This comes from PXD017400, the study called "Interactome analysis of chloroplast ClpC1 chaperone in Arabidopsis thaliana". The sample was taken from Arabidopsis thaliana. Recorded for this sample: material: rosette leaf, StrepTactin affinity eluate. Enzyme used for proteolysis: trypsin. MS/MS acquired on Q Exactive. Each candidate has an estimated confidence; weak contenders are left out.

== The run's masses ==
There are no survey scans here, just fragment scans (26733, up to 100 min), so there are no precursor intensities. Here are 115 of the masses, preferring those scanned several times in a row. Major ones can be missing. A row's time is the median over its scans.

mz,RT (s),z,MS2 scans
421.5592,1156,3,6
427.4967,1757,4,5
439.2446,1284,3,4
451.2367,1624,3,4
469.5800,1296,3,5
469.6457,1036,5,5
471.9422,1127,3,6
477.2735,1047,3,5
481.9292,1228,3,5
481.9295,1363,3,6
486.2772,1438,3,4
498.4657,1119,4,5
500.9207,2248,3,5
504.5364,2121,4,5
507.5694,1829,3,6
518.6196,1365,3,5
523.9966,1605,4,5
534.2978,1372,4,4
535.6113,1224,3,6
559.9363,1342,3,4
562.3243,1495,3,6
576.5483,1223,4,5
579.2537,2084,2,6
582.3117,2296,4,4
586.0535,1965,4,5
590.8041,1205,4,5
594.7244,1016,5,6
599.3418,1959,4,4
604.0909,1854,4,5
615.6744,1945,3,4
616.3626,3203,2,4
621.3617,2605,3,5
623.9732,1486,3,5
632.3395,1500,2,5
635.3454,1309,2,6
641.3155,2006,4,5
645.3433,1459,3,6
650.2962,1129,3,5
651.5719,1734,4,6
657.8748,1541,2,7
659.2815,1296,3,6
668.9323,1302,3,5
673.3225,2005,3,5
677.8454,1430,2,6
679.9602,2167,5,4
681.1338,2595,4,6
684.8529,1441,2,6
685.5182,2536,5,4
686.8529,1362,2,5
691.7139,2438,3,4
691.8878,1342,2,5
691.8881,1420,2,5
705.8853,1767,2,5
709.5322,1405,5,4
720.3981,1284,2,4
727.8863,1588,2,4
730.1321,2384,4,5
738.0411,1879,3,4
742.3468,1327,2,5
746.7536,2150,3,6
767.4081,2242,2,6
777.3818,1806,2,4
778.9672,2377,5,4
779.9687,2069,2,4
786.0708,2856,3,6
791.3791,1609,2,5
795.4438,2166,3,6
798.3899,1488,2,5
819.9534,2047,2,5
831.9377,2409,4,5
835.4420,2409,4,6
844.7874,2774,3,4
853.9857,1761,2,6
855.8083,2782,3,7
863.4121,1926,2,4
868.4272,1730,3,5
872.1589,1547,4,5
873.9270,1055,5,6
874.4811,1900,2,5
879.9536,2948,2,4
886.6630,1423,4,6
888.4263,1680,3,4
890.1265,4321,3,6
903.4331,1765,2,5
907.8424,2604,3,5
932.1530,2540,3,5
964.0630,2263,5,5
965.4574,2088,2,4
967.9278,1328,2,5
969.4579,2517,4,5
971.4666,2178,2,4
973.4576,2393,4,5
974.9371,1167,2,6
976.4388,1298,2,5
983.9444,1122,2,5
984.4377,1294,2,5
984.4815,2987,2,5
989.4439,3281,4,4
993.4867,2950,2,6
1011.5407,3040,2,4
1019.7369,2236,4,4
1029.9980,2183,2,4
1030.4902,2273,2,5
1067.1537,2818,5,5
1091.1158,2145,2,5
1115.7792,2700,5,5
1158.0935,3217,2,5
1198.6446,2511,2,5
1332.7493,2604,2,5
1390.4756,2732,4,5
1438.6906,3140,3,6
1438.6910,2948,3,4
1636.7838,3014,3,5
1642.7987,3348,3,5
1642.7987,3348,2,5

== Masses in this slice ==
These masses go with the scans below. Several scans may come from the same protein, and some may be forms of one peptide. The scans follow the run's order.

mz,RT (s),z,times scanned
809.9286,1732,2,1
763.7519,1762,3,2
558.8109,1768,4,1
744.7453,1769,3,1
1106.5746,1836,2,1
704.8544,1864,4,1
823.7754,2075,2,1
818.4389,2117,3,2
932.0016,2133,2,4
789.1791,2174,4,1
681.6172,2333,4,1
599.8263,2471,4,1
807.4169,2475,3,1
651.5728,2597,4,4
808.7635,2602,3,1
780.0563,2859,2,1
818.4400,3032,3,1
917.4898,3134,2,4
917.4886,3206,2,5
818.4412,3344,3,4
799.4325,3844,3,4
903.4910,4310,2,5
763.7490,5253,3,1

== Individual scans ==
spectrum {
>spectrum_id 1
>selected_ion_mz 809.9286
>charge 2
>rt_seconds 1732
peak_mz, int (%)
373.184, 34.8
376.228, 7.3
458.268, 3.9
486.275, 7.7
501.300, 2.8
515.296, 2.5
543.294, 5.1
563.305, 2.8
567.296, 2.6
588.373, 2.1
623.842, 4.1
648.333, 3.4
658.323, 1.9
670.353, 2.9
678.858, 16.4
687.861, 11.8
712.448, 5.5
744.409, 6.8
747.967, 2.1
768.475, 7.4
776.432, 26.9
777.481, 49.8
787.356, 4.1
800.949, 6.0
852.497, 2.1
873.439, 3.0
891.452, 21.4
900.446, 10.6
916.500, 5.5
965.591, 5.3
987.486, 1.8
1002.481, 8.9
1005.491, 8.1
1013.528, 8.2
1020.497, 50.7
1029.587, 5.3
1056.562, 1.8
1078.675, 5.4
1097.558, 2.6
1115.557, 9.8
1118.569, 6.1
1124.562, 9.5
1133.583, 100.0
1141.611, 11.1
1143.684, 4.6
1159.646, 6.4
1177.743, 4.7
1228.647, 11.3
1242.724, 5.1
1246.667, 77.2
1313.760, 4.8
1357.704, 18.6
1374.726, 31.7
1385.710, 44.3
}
Annotated peaks: 563.305 -> y5 | 776.432 -> y7 | 891.452 -> y8 | 1020.497 -> y9 | 1133.583 -> y10 | 567.296 -> y10(2+) | 1246.667 -> y11 | 623.842 -> y11(2+) | 1374.726 -> y12 | 687.861 -> y12(2+) | 744.409 -> y13(2+) | 486.275 -> b4 | 900.446 -> b8 | 1056.562 -> b9 | 1385.710 -> b12 | 873.439 -> y8-H2O | 1002.481 -> y9-H2O | 1228.647 -> y11-H2O | 1357.704 -> y12-NH3 | 678.858 -> y12-H2O(2+)
Putative IDs:
  MLQILEDGRLTDSK: 99%
Source protein: Chaperone protein ClpC1, chloroplastic (CLPC1, Q9FI56) (or a close relative)

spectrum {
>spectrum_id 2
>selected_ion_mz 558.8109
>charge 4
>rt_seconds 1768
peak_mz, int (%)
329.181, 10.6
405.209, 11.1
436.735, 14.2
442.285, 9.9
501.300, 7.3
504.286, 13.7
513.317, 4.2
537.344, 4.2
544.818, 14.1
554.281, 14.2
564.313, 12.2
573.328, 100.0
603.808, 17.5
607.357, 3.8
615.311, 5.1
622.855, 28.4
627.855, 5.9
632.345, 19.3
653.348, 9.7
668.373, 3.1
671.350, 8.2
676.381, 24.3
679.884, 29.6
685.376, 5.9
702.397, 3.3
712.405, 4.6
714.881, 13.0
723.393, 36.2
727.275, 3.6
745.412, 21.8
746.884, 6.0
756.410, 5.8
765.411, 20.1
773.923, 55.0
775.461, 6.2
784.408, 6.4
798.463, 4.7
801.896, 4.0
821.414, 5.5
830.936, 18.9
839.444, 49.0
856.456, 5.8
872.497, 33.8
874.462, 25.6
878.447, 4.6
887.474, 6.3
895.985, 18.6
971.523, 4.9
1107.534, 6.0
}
Annotated peaks: 702.397 -> y6 | 501.300 -> y9(2+) | 544.818 -> y10(2+) | 573.328 -> y11(2+) | 622.855 -> y12(2+) | 679.884 -> y13(2+) | 723.393 -> y14(2+) | 773.923 -> y15(2+) | 839.444 -> y16(2+) | 895.985 -> y17(2+) | 329.181 -> b3 | 874.462 -> b8 | 685.376 -> y6-NH3 | 798.463 -> y7-NH3 | 564.313 -> y11-H2O(2+) | 714.881 -> y14-NH3(2+) | 765.411 -> y15-NH3(2+) | 830.936 -> y16-NH3(2+) | 887.474 -> y17-NH3(2+) | 537.344 -> b5-H2O | 668.373 -> b6-H2O | 856.456 -> b8-H2O
Putative IDs:
  NTLLIMTSNVGSSVIEKGGRR: 99%
Source protein: Chaperone protein ClpC1, chloroplastic (CLPC1, Q9FI56) (or a close relative)

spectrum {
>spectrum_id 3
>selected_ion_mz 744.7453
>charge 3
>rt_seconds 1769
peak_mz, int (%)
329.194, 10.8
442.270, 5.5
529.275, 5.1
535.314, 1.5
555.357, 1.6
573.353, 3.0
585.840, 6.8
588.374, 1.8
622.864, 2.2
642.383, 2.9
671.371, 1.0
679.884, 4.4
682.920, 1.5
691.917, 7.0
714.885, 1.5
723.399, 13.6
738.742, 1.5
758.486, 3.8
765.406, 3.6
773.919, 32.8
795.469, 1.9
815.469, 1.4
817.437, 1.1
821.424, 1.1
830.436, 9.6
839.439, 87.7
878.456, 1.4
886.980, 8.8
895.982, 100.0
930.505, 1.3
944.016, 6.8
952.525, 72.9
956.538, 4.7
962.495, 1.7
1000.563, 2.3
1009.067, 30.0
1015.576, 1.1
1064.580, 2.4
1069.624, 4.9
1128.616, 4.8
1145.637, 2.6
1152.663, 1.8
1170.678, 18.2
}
Same neutral mass as scan 2, at another charge and at about the same time. The peaks in common include that scan's y12(2+), y13(2+), y14(2+), y15(2+), y16(2+) and y17(2+).
Annotated peaks: 573.353 -> y5 | 815.469 -> y7 | 1145.637 -> y11 | 622.864 -> y12(2+) | 679.884 -> y13(2+) | 723.399 -> y14(2+) | 773.919 -> y15(2+) | 839.439 -> y16(2+) | 895.982 -> y17(2+) | 952.525 -> y18(2+) | 1009.067 -> y19(2+) | 442.270 -> b4 | 555.357 -> b5 | 1128.616 -> y11-NH3 | 671.371 -> y13-NH3(2+) | 714.885 -> y14-NH3(2+) | 765.406 -> y15-NH3(2+) | 830.436 -> y16-H2O(2+) | 886.980 -> y17-H2O(2+) | 944.016 -> y18-NH3(2+) | 1000.563 -> y19-NH3(2+) | 738.742 -> prec-H2O(3+)
Putative IDs:
  NTLLIMTSNVGSSVIEKGGRR: 99%
Source protein: Chaperone protein ClpC1, chloroplastic (CLPC1, Q9FI56) (or a close relative)

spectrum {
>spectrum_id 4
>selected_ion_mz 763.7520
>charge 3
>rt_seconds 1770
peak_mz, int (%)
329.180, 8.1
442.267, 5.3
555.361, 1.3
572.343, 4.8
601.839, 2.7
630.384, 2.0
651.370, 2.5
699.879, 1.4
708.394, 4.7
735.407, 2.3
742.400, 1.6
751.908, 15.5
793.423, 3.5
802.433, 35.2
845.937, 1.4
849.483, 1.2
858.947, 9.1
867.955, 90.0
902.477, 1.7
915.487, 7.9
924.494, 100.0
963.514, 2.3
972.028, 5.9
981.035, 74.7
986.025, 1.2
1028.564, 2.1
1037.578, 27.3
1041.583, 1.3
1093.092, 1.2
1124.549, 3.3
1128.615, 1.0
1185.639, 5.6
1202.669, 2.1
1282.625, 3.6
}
Against scan 2, this peptide measures about 57.02 Da heavier. Shared peaks include scan 2's b3. Shifted by that mass, divided by the ion's charge: scan 2's y11(2+) to 601.839, y12(2+) to 651.370, y13(2+) to 708.394, y14(2+) to 751.908, y15(2+) to 802.433.
Annotated peaks: 630.384 -> y5 | 1202.669 -> y11 | 601.839 -> y11(2+) | 651.370 -> y12(2+) | 708.394 -> y13(2+) | 751.908 -> y14(2+) | 802.433 -> y15(2+) | 867.955 -> y16(2+) | 924.494 -> y17(2+) | 981.035 -> y18(2+) | 1037.578 -> y19(2+) | 329.180 -> b3 | 442.267 -> b4 | 742.400 -> y6-NH3 | 1041.583 -> y9-NH3 | 1128.615 -> y10-NH3 | 1185.639 -> y11-NH3 | 699.879 -> y13-NH3(2+) | 793.423 -> y15-H2O(2+) | 858.947 -> y16-H2O(2+) | 915.487 -> y17-H2O(2+) | 972.028 -> y18-H2O(2+) | 1028.564 -> y19-H2O(2+)
Putative IDs:
  NTLLIMTSNVGSSVIEK(+57.02)GGRR: 65%
  NTLLIMTSNVGSSVIE(+57.02)KGGRR: 5%
Localization is not certain.
Source protein: Chaperone protein ClpC1, chloroplastic (CLPC1, Q9FI56) (or a close relative), if the peptide is right

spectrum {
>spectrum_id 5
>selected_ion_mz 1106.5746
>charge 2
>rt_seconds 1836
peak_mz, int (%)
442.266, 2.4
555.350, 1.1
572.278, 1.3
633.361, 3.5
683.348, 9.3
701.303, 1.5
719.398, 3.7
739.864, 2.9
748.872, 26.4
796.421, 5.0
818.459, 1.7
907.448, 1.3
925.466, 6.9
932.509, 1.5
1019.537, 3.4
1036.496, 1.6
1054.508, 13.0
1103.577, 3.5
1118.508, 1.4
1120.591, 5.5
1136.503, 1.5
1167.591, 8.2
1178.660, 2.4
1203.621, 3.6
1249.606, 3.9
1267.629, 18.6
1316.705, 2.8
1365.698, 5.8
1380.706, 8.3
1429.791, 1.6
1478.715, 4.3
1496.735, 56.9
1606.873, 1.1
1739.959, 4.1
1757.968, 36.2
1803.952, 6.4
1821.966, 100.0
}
Annotated peaks: 719.398 -> y7 | 818.459 -> y8 | 932.509 -> y9 | 1019.537 -> y10 | 1120.591 -> y11 | 1267.629 -> y12 | 1380.706 -> y13 | 1606.873 -> y15 | 1821.966 -> y17 | 1103.577 -> y11-NH3 | 1203.621 -> y12-CH4SO | 1249.606 -> y12-H2O | 1316.705 -> y13-CH4SO | 1429.791 -> y14-CH4SO | 1757.968 -> y17-CH4SO | 1803.952 -> y17-H2O | 442.266 -> int NTLL
Putative IDs:
  DFKNTLLIM(+15.99)TSNVGSSVIEK: 90%
Source protein: Chaperone protein ClpC1, chloroplastic (CLPC1, Q9FI56) (or a close relative)

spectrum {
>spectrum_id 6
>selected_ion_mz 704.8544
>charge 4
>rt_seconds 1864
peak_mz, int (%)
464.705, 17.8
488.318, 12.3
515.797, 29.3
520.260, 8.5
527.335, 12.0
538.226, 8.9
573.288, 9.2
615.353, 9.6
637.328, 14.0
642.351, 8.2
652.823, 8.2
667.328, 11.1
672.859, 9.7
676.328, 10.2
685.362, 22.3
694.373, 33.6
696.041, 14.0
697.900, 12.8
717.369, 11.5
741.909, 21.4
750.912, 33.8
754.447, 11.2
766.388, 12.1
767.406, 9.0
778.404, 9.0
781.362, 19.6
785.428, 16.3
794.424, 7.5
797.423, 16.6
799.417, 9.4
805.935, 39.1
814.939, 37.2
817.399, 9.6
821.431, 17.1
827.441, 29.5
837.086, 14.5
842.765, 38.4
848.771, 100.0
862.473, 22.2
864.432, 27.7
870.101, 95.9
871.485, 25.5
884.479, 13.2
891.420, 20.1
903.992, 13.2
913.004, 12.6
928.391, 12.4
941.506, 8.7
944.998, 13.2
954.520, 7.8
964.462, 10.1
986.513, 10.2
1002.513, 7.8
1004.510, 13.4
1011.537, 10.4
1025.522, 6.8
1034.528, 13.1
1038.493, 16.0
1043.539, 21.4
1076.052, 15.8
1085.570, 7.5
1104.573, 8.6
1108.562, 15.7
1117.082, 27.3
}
Annotated peaks: none
Putative IDs: none found

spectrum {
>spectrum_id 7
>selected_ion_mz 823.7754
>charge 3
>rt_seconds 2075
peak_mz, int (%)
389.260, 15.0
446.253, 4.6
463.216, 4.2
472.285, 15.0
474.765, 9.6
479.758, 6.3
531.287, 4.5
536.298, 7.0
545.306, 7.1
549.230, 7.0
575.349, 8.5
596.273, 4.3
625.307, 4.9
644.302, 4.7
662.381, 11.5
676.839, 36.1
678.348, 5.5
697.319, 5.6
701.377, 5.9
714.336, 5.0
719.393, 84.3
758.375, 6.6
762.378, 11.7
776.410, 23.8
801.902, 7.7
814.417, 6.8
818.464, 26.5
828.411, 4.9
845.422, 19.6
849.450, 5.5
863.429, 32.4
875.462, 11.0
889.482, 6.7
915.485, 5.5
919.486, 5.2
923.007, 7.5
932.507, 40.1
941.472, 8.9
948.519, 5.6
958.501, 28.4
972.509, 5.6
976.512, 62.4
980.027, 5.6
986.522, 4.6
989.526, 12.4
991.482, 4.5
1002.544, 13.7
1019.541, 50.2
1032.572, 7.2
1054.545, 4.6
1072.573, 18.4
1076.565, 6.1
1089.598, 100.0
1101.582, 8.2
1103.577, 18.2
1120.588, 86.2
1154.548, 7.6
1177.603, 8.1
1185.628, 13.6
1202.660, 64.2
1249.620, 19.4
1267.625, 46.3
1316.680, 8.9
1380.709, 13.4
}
Annotated peaks: 719.393 -> y7 | 818.464 -> y8 | 932.507 -> y9 | 1019.541 -> y10 | 1120.588 -> y11 | 1267.625 -> y12 | 1380.709 -> y13 | 463.216 -> b4 | 762.378 -> b6 | 863.429 -> b7 | 976.512 -> b8 | 1089.598 -> b9 | 545.306 -> b9(2+) | 915.485 -> y9-NH3 | 1249.620 -> y12-H2O | 625.307 -> y12-H2O(2+) | 845.422 -> b7-H2O | 958.501 -> b8-H2O | 479.758 -> b8-H2O(2+) | 1072.573 -> b9-NH3 | 536.298 -> b9-H2O(2+) | 948.519 -> a8
Putative IDs:
  TVDFK(+57.02)NTLLIM(+15.99)TSNVGSSVIEK: 30%
Source protein: Chaperone protein ClpC1, chloroplastic (CLPC1, Q9FI56) (or a close relative), if the peptide is right

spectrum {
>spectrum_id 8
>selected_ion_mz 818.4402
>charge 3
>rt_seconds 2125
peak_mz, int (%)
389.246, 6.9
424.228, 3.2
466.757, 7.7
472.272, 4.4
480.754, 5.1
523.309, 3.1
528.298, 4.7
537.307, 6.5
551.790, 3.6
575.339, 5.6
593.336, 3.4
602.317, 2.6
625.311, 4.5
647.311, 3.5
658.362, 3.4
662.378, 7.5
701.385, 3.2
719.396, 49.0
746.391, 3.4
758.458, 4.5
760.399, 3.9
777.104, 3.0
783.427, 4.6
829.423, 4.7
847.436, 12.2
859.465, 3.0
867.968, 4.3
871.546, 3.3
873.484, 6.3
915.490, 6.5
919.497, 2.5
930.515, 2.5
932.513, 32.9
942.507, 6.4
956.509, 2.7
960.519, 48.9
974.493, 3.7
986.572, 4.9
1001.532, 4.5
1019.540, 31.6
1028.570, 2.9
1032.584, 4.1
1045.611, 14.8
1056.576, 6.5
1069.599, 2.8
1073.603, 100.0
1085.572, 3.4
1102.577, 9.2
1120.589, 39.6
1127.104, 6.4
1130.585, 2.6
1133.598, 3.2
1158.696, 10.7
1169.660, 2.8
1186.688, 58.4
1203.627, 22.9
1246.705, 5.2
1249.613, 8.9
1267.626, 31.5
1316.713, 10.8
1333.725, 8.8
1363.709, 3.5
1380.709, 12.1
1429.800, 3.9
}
Compared with scan 5, the neutral mass is about 241.16 Da heavier. Recurring here: that scan's y7, y9, y10 and y11.
Annotated peaks: 389.246 -> y3 | 575.339 -> y5 | 662.378 -> y6 | 719.396 -> y7 | 932.513 -> y9 | 466.757 -> y9(2+) | 1019.540 -> y10 | 1120.589 -> y11 | 1069.599 -> y19(2+) | 1127.104 -> y20(2+) | 919.497 -> b8 | 1032.584 -> b9 | 1333.725 -> b11 | 867.968 -> b15(2+) | 701.385 -> y7-H2O | 915.490 -> y9-NH3 | 1001.532 -> y10-H2O | 1102.577 -> y11-H2O | 551.790 -> y11-H2O(2+) | 1316.713 -> b11-NH3 | 658.362 -> b11-H2O(2+) | 859.465 -> b15-NH3(2+) | 974.493 -> b18-H2O(2+)
Putative IDs:
  TVDFKNTLLIM(+57.02)TSNVGSSVIEK: 75%
Source protein: Chaperone protein ClpC1, chloroplastic (CLPC1, Q9FI56) (or a close relative), if the peptide is right

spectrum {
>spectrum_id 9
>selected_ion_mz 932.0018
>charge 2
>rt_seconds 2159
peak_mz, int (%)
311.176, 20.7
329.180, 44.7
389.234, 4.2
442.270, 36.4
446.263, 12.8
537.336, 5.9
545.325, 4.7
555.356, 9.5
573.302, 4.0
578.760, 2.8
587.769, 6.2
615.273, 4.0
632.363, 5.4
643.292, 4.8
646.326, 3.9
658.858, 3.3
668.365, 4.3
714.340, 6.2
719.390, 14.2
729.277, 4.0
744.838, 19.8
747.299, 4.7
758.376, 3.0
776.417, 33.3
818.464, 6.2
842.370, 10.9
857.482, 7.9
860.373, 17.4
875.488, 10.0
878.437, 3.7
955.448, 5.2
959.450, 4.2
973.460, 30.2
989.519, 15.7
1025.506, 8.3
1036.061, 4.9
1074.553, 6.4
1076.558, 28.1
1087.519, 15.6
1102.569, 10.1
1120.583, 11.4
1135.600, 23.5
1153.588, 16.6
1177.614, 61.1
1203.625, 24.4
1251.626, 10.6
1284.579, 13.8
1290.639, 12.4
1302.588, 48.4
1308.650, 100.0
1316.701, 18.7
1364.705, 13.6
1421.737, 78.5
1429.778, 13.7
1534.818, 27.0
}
Against scan 3, this peptide measures about 369.23 Da lighter. Recurring here: that scan's b4 and b5. Moved by the same mass: that scan's y11 to 776.417 (y7 here).
Annotated peaks: 446.263 -> y3 | 545.325 -> y4 | 632.363 -> y5 | 719.390 -> y6 | 776.417 -> y7 | 875.488 -> y8 | 989.519 -> y9 | 1076.558 -> y10 | 1177.614 -> y11 | 1308.650 -> y12 | 1421.737 -> y13 | 1534.818 -> y14 | 329.180 -> b3 | 442.270 -> b4 | 555.356 -> b5 | 857.482 -> y8-H2O | 1290.639 -> y12-H2O | 646.326 -> y12-NH3(2+) | 311.176 -> b3-H2O | 537.336 -> b5-H2O
Putative IDs:
  NTLLIMTSNVGSSVIE(+57.02)K: 55%
  NTLLIMTSNVGSSVIEK(+57.02): 15%
Localization is not certain.
Source protein: Chaperone protein ClpC1, chloroplastic (CLPC1, Q9FI56) (or a close relative), if the peptide is right

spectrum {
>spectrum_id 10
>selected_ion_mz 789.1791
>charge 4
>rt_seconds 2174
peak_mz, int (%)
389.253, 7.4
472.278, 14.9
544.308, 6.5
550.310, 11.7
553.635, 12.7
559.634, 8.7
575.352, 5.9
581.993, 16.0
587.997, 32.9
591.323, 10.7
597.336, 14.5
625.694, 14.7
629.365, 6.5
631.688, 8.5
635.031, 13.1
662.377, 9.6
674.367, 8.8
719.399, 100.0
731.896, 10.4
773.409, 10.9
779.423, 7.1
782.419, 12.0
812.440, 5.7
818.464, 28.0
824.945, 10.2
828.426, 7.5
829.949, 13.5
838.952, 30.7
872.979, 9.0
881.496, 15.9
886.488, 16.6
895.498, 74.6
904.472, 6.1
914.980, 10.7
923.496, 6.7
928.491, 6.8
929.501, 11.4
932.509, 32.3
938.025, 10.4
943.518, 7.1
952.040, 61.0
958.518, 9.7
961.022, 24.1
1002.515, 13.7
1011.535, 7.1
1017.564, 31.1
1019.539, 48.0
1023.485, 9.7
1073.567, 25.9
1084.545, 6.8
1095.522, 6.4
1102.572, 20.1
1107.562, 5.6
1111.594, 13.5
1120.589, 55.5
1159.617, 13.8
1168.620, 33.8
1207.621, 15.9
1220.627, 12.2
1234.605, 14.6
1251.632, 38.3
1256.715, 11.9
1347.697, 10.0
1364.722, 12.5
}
Against scan 5, the neutral mass is about 941.55 Da heavier. Shared peaks include scan 5's y7, y8, y9, y10 and y11.
Annotated peaks: 662.377 -> y6 | 719.399 -> y7 | 818.464 -> y8 | 932.509 -> y9 | 1019.539 -> y10 | 1120.589 -> y11 | 1251.632 -> y12 | 1364.722 -> y13 | 1073.567 -> b10 | 1220.627 -> b11 | 731.896 -> b13(2+) | 782.419 -> b14(2+) | 838.952 -> b15(2+) | 559.634 -> b15(3+) | 895.498 -> b16(2+) | 597.336 -> b16(3+) | 952.040 -> b17(2+) | 635.031 -> b17(3+) | 1017.564 -> b18(2+) | 1111.594 -> b20(2+) | 1168.620 -> b21(2+) | 779.423 -> b21(3+) | 812.440 -> b22(3+) | 1002.515 -> y10-NH3 | 1102.572 -> y11-H2O | 1234.605 -> y12-NH3 | 1347.697 -> y13-NH3 | 773.409 -> b14-H2O(2+) | 829.949 -> b15-H2O(2+) | 886.488 -> b16-H2O(2+) | 943.518 -> b17-NH3(2+) | 1159.617 -> b21-H2O(2+)
Putative IDs:
  LTDSKGRTVDFKNTLLIMTSNVGSSVIEK: 99%
Source protein: Chaperone protein ClpC1, chloroplastic (CLPC1, Q9FI56) (or a close relative)

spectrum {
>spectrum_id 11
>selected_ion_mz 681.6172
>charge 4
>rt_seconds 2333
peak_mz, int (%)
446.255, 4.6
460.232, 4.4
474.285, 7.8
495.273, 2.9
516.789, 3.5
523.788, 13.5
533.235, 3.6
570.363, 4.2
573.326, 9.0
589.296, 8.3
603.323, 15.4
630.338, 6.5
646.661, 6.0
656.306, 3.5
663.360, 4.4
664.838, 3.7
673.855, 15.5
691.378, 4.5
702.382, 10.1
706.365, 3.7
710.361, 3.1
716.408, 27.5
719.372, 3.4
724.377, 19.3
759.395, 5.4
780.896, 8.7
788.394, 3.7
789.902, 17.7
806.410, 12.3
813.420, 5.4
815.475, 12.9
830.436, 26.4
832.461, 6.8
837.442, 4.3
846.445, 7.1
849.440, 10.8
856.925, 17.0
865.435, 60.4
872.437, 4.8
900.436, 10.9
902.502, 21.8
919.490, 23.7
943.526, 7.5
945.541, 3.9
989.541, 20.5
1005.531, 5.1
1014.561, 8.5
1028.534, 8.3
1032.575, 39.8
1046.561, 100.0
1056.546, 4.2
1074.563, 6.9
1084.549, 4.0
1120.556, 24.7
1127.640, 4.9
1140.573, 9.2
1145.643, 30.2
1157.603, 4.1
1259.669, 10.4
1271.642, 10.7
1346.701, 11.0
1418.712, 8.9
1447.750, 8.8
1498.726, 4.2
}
Annotated peaks: 474.285 -> y4 | 603.323 -> y5 | 716.408 -> y6 | 815.475 -> y7 | 902.502 -> y8 | 989.541 -> y9 | 495.273 -> y9(2+) | 1046.561 -> y10 | 523.788 -> y10(2+) | 1259.669 -> y12 | 630.338 -> y12(2+) | 1346.701 -> y13 | 673.855 -> y13(2+) | 1447.750 -> y14 | 724.377 -> y14(2+) | 846.445 -> y16(2+) | 806.410 -> b7 | 919.490 -> b8 | 1032.575 -> b9 | 516.789 -> b9(2+) | 1145.643 -> b10 | 573.326 -> b10(2+) | 789.902 -> b14(2+) | 1028.534 -> y10-H2O | 837.442 -> y16-H2O(2+) | 788.394 -> b7-H2O | 1014.561 -> b9-H2O | 1127.640 -> b10-H2O | 780.896 -> b14-H2O(2+) | 830.436 -> b15-H2O(2+)
Putative IDs:
  TVDFKNTLLIMTSNVGSSVIEK(+57.02)GGR: 65%
Source protein: Chaperone protein ClpC1, chloroplastic (CLPC1, Q9FI56) (or a close relative), if the peptide is right

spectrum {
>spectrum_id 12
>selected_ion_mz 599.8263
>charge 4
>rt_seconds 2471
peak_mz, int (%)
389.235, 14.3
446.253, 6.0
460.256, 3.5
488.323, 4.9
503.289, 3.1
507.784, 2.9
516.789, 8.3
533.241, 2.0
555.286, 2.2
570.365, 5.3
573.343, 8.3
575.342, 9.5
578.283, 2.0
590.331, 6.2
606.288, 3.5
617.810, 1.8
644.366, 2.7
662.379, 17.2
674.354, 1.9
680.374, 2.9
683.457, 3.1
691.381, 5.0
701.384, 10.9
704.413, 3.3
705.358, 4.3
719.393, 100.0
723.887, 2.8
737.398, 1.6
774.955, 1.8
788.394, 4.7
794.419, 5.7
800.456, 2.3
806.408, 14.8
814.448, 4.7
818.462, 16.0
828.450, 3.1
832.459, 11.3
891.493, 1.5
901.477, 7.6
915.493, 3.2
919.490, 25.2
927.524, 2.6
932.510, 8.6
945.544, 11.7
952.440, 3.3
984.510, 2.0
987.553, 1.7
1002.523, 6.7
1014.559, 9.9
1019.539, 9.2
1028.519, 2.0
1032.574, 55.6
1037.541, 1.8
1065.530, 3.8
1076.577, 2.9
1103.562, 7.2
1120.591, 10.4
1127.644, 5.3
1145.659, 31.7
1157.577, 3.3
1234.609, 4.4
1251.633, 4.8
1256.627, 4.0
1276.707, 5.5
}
Compared with scan 10, the neutral mass is about 757.41 Da lighter. The peaks in common include scan 10's y6, y7, y8, y9, y10, y11 and y12. Moved by the same mass, divided by the ion's charge: that scan's b15(2+) to 460.256 (b8(2+) here), b16(2+) to 516.789 (b9(2+) here), b17(2+) to 573.343 (b10(2+) here).
Annotated peaks: 389.235 -> y3 | 575.342 -> y5 | 662.379 -> y6 | 719.393 -> y7 | 818.462 -> y8 | 932.510 -> y9 | 1019.539 -> y10 | 1120.591 -> y11 | 1251.633 -> y12 | 705.358 -> b6 | 806.408 -> b7 | 919.490 -> b8 | 460.256 -> b8(2+) | 1032.574 -> b9 | 516.789 -> b9(2+) | 1145.659 -> b10 | 573.343 -> b10(2+) | 1276.707 -> b11 | 644.366 -> y6-H2O | 701.384 -> y7-H2O | 800.456 -> y8-H2O | 915.493 -> y9-NH3 | 1002.523 -> y10-NH3 | 1103.562 -> y11-NH3 | 1234.609 -> y12-NH3 | 617.810 -> y12-NH3(2+) | 674.354 -> y13-NH3(2+) | 788.394 -> b7-H2O | 901.477 -> b8-H2O | 1014.559 -> b9-H2O | 507.784 -> b9-H2O(2+) | 1127.644 -> b10-H2O | 680.374 -> b12-H2O(2+) | 723.887 -> b13-H2O(2+) | 891.493 -> a8
Putative IDs:
  TVDFKNTLLIMTSNVGSSVIEK: 99%
Source protein: Chaperone protein ClpC1, chloroplastic (CLPC1, Q9FI56) (or a close relative)

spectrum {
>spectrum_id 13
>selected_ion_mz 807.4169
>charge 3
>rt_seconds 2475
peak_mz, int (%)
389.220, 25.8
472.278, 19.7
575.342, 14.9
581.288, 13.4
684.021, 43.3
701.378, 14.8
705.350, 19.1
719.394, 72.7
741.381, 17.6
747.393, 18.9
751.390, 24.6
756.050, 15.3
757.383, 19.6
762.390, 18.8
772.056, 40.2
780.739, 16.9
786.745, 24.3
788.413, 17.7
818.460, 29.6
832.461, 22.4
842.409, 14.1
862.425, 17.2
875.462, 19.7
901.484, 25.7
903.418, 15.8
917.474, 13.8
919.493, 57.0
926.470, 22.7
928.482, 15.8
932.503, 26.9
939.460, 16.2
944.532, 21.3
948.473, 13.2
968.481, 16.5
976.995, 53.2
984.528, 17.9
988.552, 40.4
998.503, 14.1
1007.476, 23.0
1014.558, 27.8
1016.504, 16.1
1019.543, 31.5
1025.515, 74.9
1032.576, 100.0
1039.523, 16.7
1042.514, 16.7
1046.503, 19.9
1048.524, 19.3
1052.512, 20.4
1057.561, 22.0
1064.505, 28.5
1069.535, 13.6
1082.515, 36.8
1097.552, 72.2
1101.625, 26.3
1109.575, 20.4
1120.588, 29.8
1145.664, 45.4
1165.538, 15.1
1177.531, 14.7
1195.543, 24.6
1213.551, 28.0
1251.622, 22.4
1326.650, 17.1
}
Annotated peaks: none
Putative IDs: unknown

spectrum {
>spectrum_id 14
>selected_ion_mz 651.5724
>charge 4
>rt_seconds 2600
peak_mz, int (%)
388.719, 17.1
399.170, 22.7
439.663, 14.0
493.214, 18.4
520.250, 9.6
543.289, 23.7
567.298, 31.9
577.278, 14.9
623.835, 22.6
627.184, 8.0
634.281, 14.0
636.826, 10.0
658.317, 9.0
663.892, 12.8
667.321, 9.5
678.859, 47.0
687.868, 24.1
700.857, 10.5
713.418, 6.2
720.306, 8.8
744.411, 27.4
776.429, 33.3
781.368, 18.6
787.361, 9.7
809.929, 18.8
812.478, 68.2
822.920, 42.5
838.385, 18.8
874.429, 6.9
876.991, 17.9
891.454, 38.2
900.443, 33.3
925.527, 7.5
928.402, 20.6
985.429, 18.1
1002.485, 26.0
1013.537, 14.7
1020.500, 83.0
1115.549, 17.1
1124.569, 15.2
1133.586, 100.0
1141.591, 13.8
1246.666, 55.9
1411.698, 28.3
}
Annotated peaks: 776.429 -> y7 | 388.719 -> y7(2+) | 891.454 -> y8 | 1020.500 -> y9 | 1133.586 -> y10 | 567.298 -> y10(2+) | 1246.666 -> y11 | 623.835 -> y11(2+) | 687.868 -> y12(2+) | 744.411 -> y13(2+) | 809.929 -> y14(2+) | 577.278 -> b5 | 838.385 -> b7 | 985.429 -> b8 | 493.214 -> b8(2+) | 874.429 -> y8-NH3 | 1002.485 -> y9-H2O | 678.859 -> y12-H2O(2+) | 720.306 -> int PDVFNM(+15.99)
Putative IDs:
  AH(+57.02)PDVFNM(+15.99)MLQILEDGRLTDSK: 15%
  AHPD(+57.02)VFNM(+15.99)MLQILEDGRLTDSK: 10%
  (+57.02)-AHPDVFNM(+15.99)MLQILEDGRLTDSK: 5%
Localization is not certain.
Source protein: Chaperone protein ClpC1, chloroplastic (CLPC1, Q9FI56) (or a close relative), if the peptide is right

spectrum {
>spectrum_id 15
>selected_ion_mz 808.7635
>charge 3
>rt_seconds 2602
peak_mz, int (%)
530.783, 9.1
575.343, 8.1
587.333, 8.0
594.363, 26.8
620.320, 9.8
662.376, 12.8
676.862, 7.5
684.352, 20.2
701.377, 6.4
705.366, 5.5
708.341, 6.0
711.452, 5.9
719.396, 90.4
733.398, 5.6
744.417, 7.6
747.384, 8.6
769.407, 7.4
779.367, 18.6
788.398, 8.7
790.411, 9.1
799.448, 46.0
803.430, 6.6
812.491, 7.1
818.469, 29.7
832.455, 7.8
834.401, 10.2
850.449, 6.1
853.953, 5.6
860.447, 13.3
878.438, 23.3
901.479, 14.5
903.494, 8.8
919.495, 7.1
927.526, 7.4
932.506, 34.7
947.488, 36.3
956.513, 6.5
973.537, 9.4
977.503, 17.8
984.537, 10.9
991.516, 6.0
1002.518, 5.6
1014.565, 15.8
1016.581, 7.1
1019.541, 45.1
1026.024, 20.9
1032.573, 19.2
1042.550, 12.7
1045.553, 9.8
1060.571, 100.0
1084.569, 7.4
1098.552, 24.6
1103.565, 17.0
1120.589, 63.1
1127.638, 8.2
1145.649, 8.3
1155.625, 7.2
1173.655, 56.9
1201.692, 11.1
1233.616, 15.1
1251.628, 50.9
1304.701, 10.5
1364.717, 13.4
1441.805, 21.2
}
Annotated peaks: 575.343 -> y5 | 662.376 -> y6 | 719.396 -> y7 | 818.469 -> y8 | 932.506 -> y9 | 1019.541 -> y10 | 1120.589 -> y11 | 1251.628 -> y12 | 1364.717 -> y13 | 705.366 -> b6 | 834.401 -> b7 | 947.488 -> b8 | 1060.571 -> b9 | 530.783 -> b9(2+) | 1173.655 -> b10 | 587.333 -> b10(2+) | 1304.701 -> b11 | 701.377 -> y7-H2O | 1002.518 -> y10-NH3 | 1103.565 -> y11-NH3 | 1233.616 -> y12-H2O | 1042.550 -> b9-H2O | 919.495 -> a8 | 1032.573 -> a9
Putative IDs:
  TVDFKNT(+27.99)LLIMTSNVGSSVIEK: 50%
  T(+27.99)VDFKNTLLIMTSNVGSSVIEK: 20%
  (+27.99)-TVDFKNTLLIMTSNVGSSVIEK: 15%
Localization is not certain.
Source protein: Chaperone protein ClpC1, chloroplastic (CLPC1, Q9FI56) (or a close relative), if the peptide is right

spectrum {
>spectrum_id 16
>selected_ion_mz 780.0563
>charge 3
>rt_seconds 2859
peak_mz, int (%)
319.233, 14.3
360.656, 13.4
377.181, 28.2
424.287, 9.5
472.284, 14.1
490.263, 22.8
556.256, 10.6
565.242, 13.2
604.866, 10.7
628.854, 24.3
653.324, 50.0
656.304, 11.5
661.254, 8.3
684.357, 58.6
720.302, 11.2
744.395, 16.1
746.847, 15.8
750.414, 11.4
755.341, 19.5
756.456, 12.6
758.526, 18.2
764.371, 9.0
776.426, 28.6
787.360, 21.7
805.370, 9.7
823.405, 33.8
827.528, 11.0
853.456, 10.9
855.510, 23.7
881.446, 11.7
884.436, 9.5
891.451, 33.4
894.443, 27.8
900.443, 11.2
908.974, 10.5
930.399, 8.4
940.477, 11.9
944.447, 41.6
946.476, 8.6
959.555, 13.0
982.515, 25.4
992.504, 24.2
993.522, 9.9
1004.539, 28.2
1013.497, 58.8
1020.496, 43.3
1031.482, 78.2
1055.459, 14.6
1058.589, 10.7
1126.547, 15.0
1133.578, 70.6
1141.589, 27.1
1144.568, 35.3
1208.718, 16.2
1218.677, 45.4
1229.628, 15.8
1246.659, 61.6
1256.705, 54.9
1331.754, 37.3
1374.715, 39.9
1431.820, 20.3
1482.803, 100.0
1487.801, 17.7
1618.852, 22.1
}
Against scan 1, the neutral mass is about 719.30 Da heavier. Shared peaks include scan 1's y7, y8, y9, y10, y11, y12 and y13(2+).
Annotated peaks: 776.426 -> y7 | 891.451 -> y8 | 1020.496 -> y9 | 1133.578 -> y10 | 1246.659 -> y11 | 1374.715 -> y12 | 1487.801 -> y13 | 744.395 -> y13(2+) | 1618.852 -> y14 | 940.477 -> y16(2+) | 720.302 -> b6 | 1229.628 -> y11-NH3 | 656.304 -> b6-CH4SO
Putative IDs:
  PDVFNM(+15.99)MLQILEDGRLTDSK: 90%
Source protein: Chaperone protein ClpC1, chloroplastic (CLPC1, Q9FI56) (or a close relative)

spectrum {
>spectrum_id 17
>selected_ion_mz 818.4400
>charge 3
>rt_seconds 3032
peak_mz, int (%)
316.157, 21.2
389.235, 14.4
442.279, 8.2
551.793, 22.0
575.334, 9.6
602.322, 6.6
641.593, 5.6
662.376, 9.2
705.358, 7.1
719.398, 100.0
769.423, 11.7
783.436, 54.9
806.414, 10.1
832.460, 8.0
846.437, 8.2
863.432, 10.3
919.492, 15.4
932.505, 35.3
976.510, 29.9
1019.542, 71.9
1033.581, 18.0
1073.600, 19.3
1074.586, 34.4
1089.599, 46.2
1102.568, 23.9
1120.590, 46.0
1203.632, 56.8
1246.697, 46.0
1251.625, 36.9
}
Compared with scan 12, this peptide measures about 57.02 Da heavier. Shared peaks include scan 12's y3, y5, y6, y7, y9, y10, y11 and y12. Shifted by that mass: that scan's b7 to 863.432, b8 to 976.510, b9 to 1089.599.
Annotated peaks: 389.235 -> y3 | 575.334 -> y5 | 662.376 -> y6 | 719.398 -> y7 | 932.505 -> y9 | 1019.542 -> y10 | 1120.590 -> y11 | 1251.625 -> y12 | 316.157 -> b3 | 863.432 -> b7 | 976.510 -> b8 | 1089.599 -> b9 | 1102.568 -> y11-H2O | 551.793 -> y11-H2O(2+)
Putative IDs:
  TVDFK(+57.02)NTLLIMTSNVGSSVIEK: 50%
  (+57.02)-TVDFKNTLLIMTSNVGSSVIEK: 5%
  TVD(+57.02)FKNTLLIMTSNVGSSVIEK: 5%
Localization is not certain.
Source protein: Chaperone protein ClpC1, chloroplastic (CLPC1, Q9FI56) (or a close relative), if the peptide is right

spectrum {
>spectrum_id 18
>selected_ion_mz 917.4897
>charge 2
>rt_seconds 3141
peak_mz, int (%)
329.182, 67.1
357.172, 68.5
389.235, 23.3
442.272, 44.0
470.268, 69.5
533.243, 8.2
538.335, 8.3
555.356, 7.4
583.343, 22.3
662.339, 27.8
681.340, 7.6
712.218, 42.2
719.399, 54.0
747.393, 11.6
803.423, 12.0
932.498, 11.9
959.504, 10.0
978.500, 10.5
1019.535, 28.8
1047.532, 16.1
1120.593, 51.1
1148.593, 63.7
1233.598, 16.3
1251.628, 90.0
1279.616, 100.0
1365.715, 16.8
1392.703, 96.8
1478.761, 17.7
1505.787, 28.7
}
Annotated peaks: 389.235 -> y3 | 719.399 -> y7 | 932.498 -> y9 | 1047.532 -> y10 | 1148.593 -> y11 | 1279.616 -> y12 | 1392.703 -> y13 | 1505.787 -> y14 | 329.182 -> b3 | 442.272 -> b4 | 555.356 -> b5
Putative IDs:
  NTLLIMTS(+27.99)NVGSSVIEK: 40%
  NTLLIMT(+27.99)SNVGSSVIEK: 35%
Localization is not certain.
Source protein: Chaperone protein ClpC1, chloroplastic (CLPC1, Q9FI56) (or a close relative), if the peptide is right

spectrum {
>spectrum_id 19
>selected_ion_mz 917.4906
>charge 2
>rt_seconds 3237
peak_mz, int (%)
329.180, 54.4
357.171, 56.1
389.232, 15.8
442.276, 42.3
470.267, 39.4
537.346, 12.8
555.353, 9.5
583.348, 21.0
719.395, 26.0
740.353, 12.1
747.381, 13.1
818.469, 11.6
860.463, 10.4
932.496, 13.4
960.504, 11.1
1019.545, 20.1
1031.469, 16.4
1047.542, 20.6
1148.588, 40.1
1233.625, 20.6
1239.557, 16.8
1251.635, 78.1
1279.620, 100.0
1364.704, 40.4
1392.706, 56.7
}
Annotated peaks: 389.232 -> y3 | 719.395 -> y7 | 818.469 -> y8 | 932.496 -> y9 | 1019.545 -> y10 | 1148.588 -> y11 | 1279.620 -> y12 | 1392.706 -> y13 | 860.463 -> y16(2+) | 329.180 -> b3 | 555.353 -> b5 | 537.346 -> b5-H2O
Putative IDs:
  NTLLIMT(+27.99)SNVGSSVIEK: 40%
  NTLLIMTS(+27.99)NVGSSVIEK: 35%
  (+27.99)-NTLLIMTSNVGSSVIEK: 5%
Localization is not certain.
Source protein: Chaperone protein ClpC1, chloroplastic (CLPC1, Q9FI56) (or a close relative)

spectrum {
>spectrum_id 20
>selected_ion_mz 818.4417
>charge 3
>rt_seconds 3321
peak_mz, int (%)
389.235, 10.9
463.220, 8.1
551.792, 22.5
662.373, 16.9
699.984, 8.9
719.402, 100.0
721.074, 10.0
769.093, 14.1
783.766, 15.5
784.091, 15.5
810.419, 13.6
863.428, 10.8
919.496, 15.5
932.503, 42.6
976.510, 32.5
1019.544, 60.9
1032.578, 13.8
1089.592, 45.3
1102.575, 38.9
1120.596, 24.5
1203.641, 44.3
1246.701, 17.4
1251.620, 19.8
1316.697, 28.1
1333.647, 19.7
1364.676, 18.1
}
Relative to scan 12, this peptide measures about 57.03 Da heavier. Shared peaks include that scan's y3, y6, y7, y9, y10, y11 and y12. Moved by the same mass: scan 12's b7 to 863.428, b8 to 976.510, b9 to 1089.592.
Annotated peaks: 389.235 -> y3 | 662.373 -> y6 | 719.402 -> y7 | 932.503 -> y9 | 1019.544 -> y10 | 1120.596 -> y11 | 1251.620 -> y12 | 463.220 -> b4 | 863.428 -> b7 | 976.510 -> b8 | 1089.592 -> b9 | 1102.575 -> y11-H2O | 551.792 -> y11-H2O(2+) | 1316.697 -> b11-NH3
Putative IDs:
  TVDFK(+57.02)NTLLIMTSNVGSSVIEK: 60%
  (+57.02)-TVDFKNTLLIMTSNVGSSVIEK: 10%
Localization is not certain.
Source protein: Chaperone protein ClpC1, chloroplastic (CLPC1, Q9FI56) (or a close relative), if the peptide is right

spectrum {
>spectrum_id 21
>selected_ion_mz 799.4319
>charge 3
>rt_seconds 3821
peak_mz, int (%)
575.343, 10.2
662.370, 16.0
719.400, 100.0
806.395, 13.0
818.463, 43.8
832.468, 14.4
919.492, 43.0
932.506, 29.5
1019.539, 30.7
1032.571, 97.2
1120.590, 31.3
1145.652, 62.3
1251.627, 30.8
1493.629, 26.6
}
Same neutral mass as scan 12, in a different charge state, but 22 min later. Shared peaks include scan 12's y5, y6, y7, y8, y9, y10, y11 and y12.
Annotated peaks: 575.343 -> y5 | 662.370 -> y6 | 719.400 -> y7 | 818.463 -> y8 | 932.506 -> y9 | 1019.539 -> y10 | 1120.590 -> y11 | 1251.627 -> y12 | 806.395 -> b7 | 919.492 -> b8 | 1032.571 -> b9 | 1145.652 -> b10
Putative IDs:
  TVDFKNTLLIMTSNVGSSVIEK: 99%
Source protein: Chaperone protein ClpC1, chloroplastic (CLPC1, Q9FI56) (or a close relative)

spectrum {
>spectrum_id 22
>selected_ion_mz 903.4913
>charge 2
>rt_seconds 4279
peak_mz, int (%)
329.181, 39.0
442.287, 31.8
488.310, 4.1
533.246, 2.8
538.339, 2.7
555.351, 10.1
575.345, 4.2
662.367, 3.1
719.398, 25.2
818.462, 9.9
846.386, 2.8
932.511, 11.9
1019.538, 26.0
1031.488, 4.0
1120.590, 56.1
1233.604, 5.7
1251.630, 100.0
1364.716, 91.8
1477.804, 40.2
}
Relative to scan 21, this peptide measures about 590.31 Da lighter. Shared peaks include that scan's y5, y6, y7, y8, y9, y10, y11 and y12. Shifted by that mass: that scan's b8 to 329.181 (b3 here), b10 to 555.351 (b5 here).
Annotated peaks: 488.310 -> y4 | 575.345 -> y5 | 662.367 -> y6 | 719.398 -> y7 | 818.462 -> y8 | 932.511 -> y9 | 1019.538 -> y10 | 1120.590 -> y11 | 1251.630 -> y12 | 1364.716 -> y13 | 1477.804 -> y14 | 329.181 -> b3 | 555.351 -> b5 | 1233.604 -> y12-H2O
Putative IDs:
  NTLLIMTSNVGSSVIEK: 99%
Source protein: Chaperone protein ClpC1, chloroplastic (CLPC1, Q9FI56) (or a close relative)

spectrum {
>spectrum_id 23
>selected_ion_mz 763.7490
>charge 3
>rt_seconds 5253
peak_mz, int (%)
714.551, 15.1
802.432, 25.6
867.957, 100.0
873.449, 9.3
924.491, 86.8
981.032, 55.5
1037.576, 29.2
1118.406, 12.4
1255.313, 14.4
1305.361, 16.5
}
Annotated peaks: 802.432 -> y15(2+) | 867.957 -> y16(2+) | 924.491 -> y17(2+) | 981.032 -> y18(2+) | 1037.576 -> y19(2+)
Putative IDs:
  NTLLIMTSNVGSSVIEK(+57.02)GGRR: 25%
  NTLLIMTSNVGSSVIE(+57.02)KGGRR: 10%
Localization is not certain.
Source protein: Chaperone protein ClpC1, chloroplastic (CLPC1, Q9FI56) (or a close relative), if the peptide is right

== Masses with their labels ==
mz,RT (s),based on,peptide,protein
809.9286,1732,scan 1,MLQILEDGRLTDSK,CLPC1 (or a close relative)
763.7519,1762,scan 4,NTLLIMTSNVGSSVIEK(+57.02)GGRR (uncertain),"CLPC1 (or a close relative), if the peptide is right"
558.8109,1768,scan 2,NTLLIMTSNVGSSVIEKGGRR,CLPC1 (or a close relative)
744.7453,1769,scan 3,NTLLIMTSNVGSSVIEKGGRR,CLPC1 (or a close relative)
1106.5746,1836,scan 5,DFKNTLLIM(+15.99)TSNVGSSVIEK,CLPC1 (or a close relative)
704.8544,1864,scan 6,unlabelled,-
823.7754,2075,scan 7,TVDFK(+57.02)NTLLIM(+15.99)TSNVGSSVIEK (only a guess),"CLPC1 (or a close relative), if the peptide is right"
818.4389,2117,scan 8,TVDFKNTLLIM(+57.02)TSNVGSSVIEK (uncertain),"CLPC1 (or a close relative), if the peptide is right"
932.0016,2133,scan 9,NTLLIMTSNVGSSVIE(+57.02)K (uncertain),"CLPC1 (or a close relative), if the peptide is right"
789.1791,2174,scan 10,LTDSKGRTVDFKNTLLIMTSNVGSSVIEK,CLPC1 (or a close relative)
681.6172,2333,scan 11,TVDFKNTLLIMTSNVGSSVIEK(+57.02)GGR (uncertain),"CLPC1 (or a close relative), if the peptide is right"
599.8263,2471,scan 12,TVDFKNTLLIMTSNVGSSVIEK,CLPC1 (or a close relative)
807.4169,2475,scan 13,unlabelled,-
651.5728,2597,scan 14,AH(+57.02)PDVFNM(+15.99)MLQILEDGRLTDSK (only a guess),"CLPC1 (or a close relative), if the peptide is right"
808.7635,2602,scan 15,TVDFKNT(+27.99)LLIMTSNVGSSVIEK (only a guess),"CLPC1 (or a close relative), if the peptide is right"
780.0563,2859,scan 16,PDVFNM(+15.99)MLQILEDGRLTDSK,CLPC1 (or a close relative)
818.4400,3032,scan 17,TVDFK(+57.02)NTLLIMTSNVGSSVIEK (uncertain),"CLPC1 (or a close relative), if the peptide is right"
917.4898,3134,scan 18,NTLLIMTS(+27.99)NVGSSVIEK (only a guess),"CLPC1 (or a close relative), if the peptide is right"
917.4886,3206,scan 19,NTLLIMT(+27.99)SNVGSSVIEK (site uncertain),CLPC1 (or a close relative)
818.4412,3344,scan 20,TVDFK(+57.02)NTLLIMTSNVGSSVIEK (uncertain),"CLPC1 (or a close relative), if the peptide is right"
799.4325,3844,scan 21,TVDFKNTLLIMTSNVGSSVIEK,CLPC1 (or a close relative)
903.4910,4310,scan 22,NTLLIMTSNVGSSVIEK,CLPC1 (or a close relative)
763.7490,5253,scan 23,NTLLIMTSNVGSSVIEK(+57.02)GGRR (only a guess),"CLPC1 (or a close relative), if the peptide is right"

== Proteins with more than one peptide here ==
- Scans 1, 2, 3, 5, 10, 12, 16, 19, 21 and 22: 7 peptides of Chaperone protein ClpC1, chloroplastic (CLPC1, Q9FI56). These scans cover residues 724-771 of its 929 residues. Each could also come from a close relative. Scans 4, 7, 8, 9, 11, 14, 15, 17, 18, 20 and 23 may belong here too.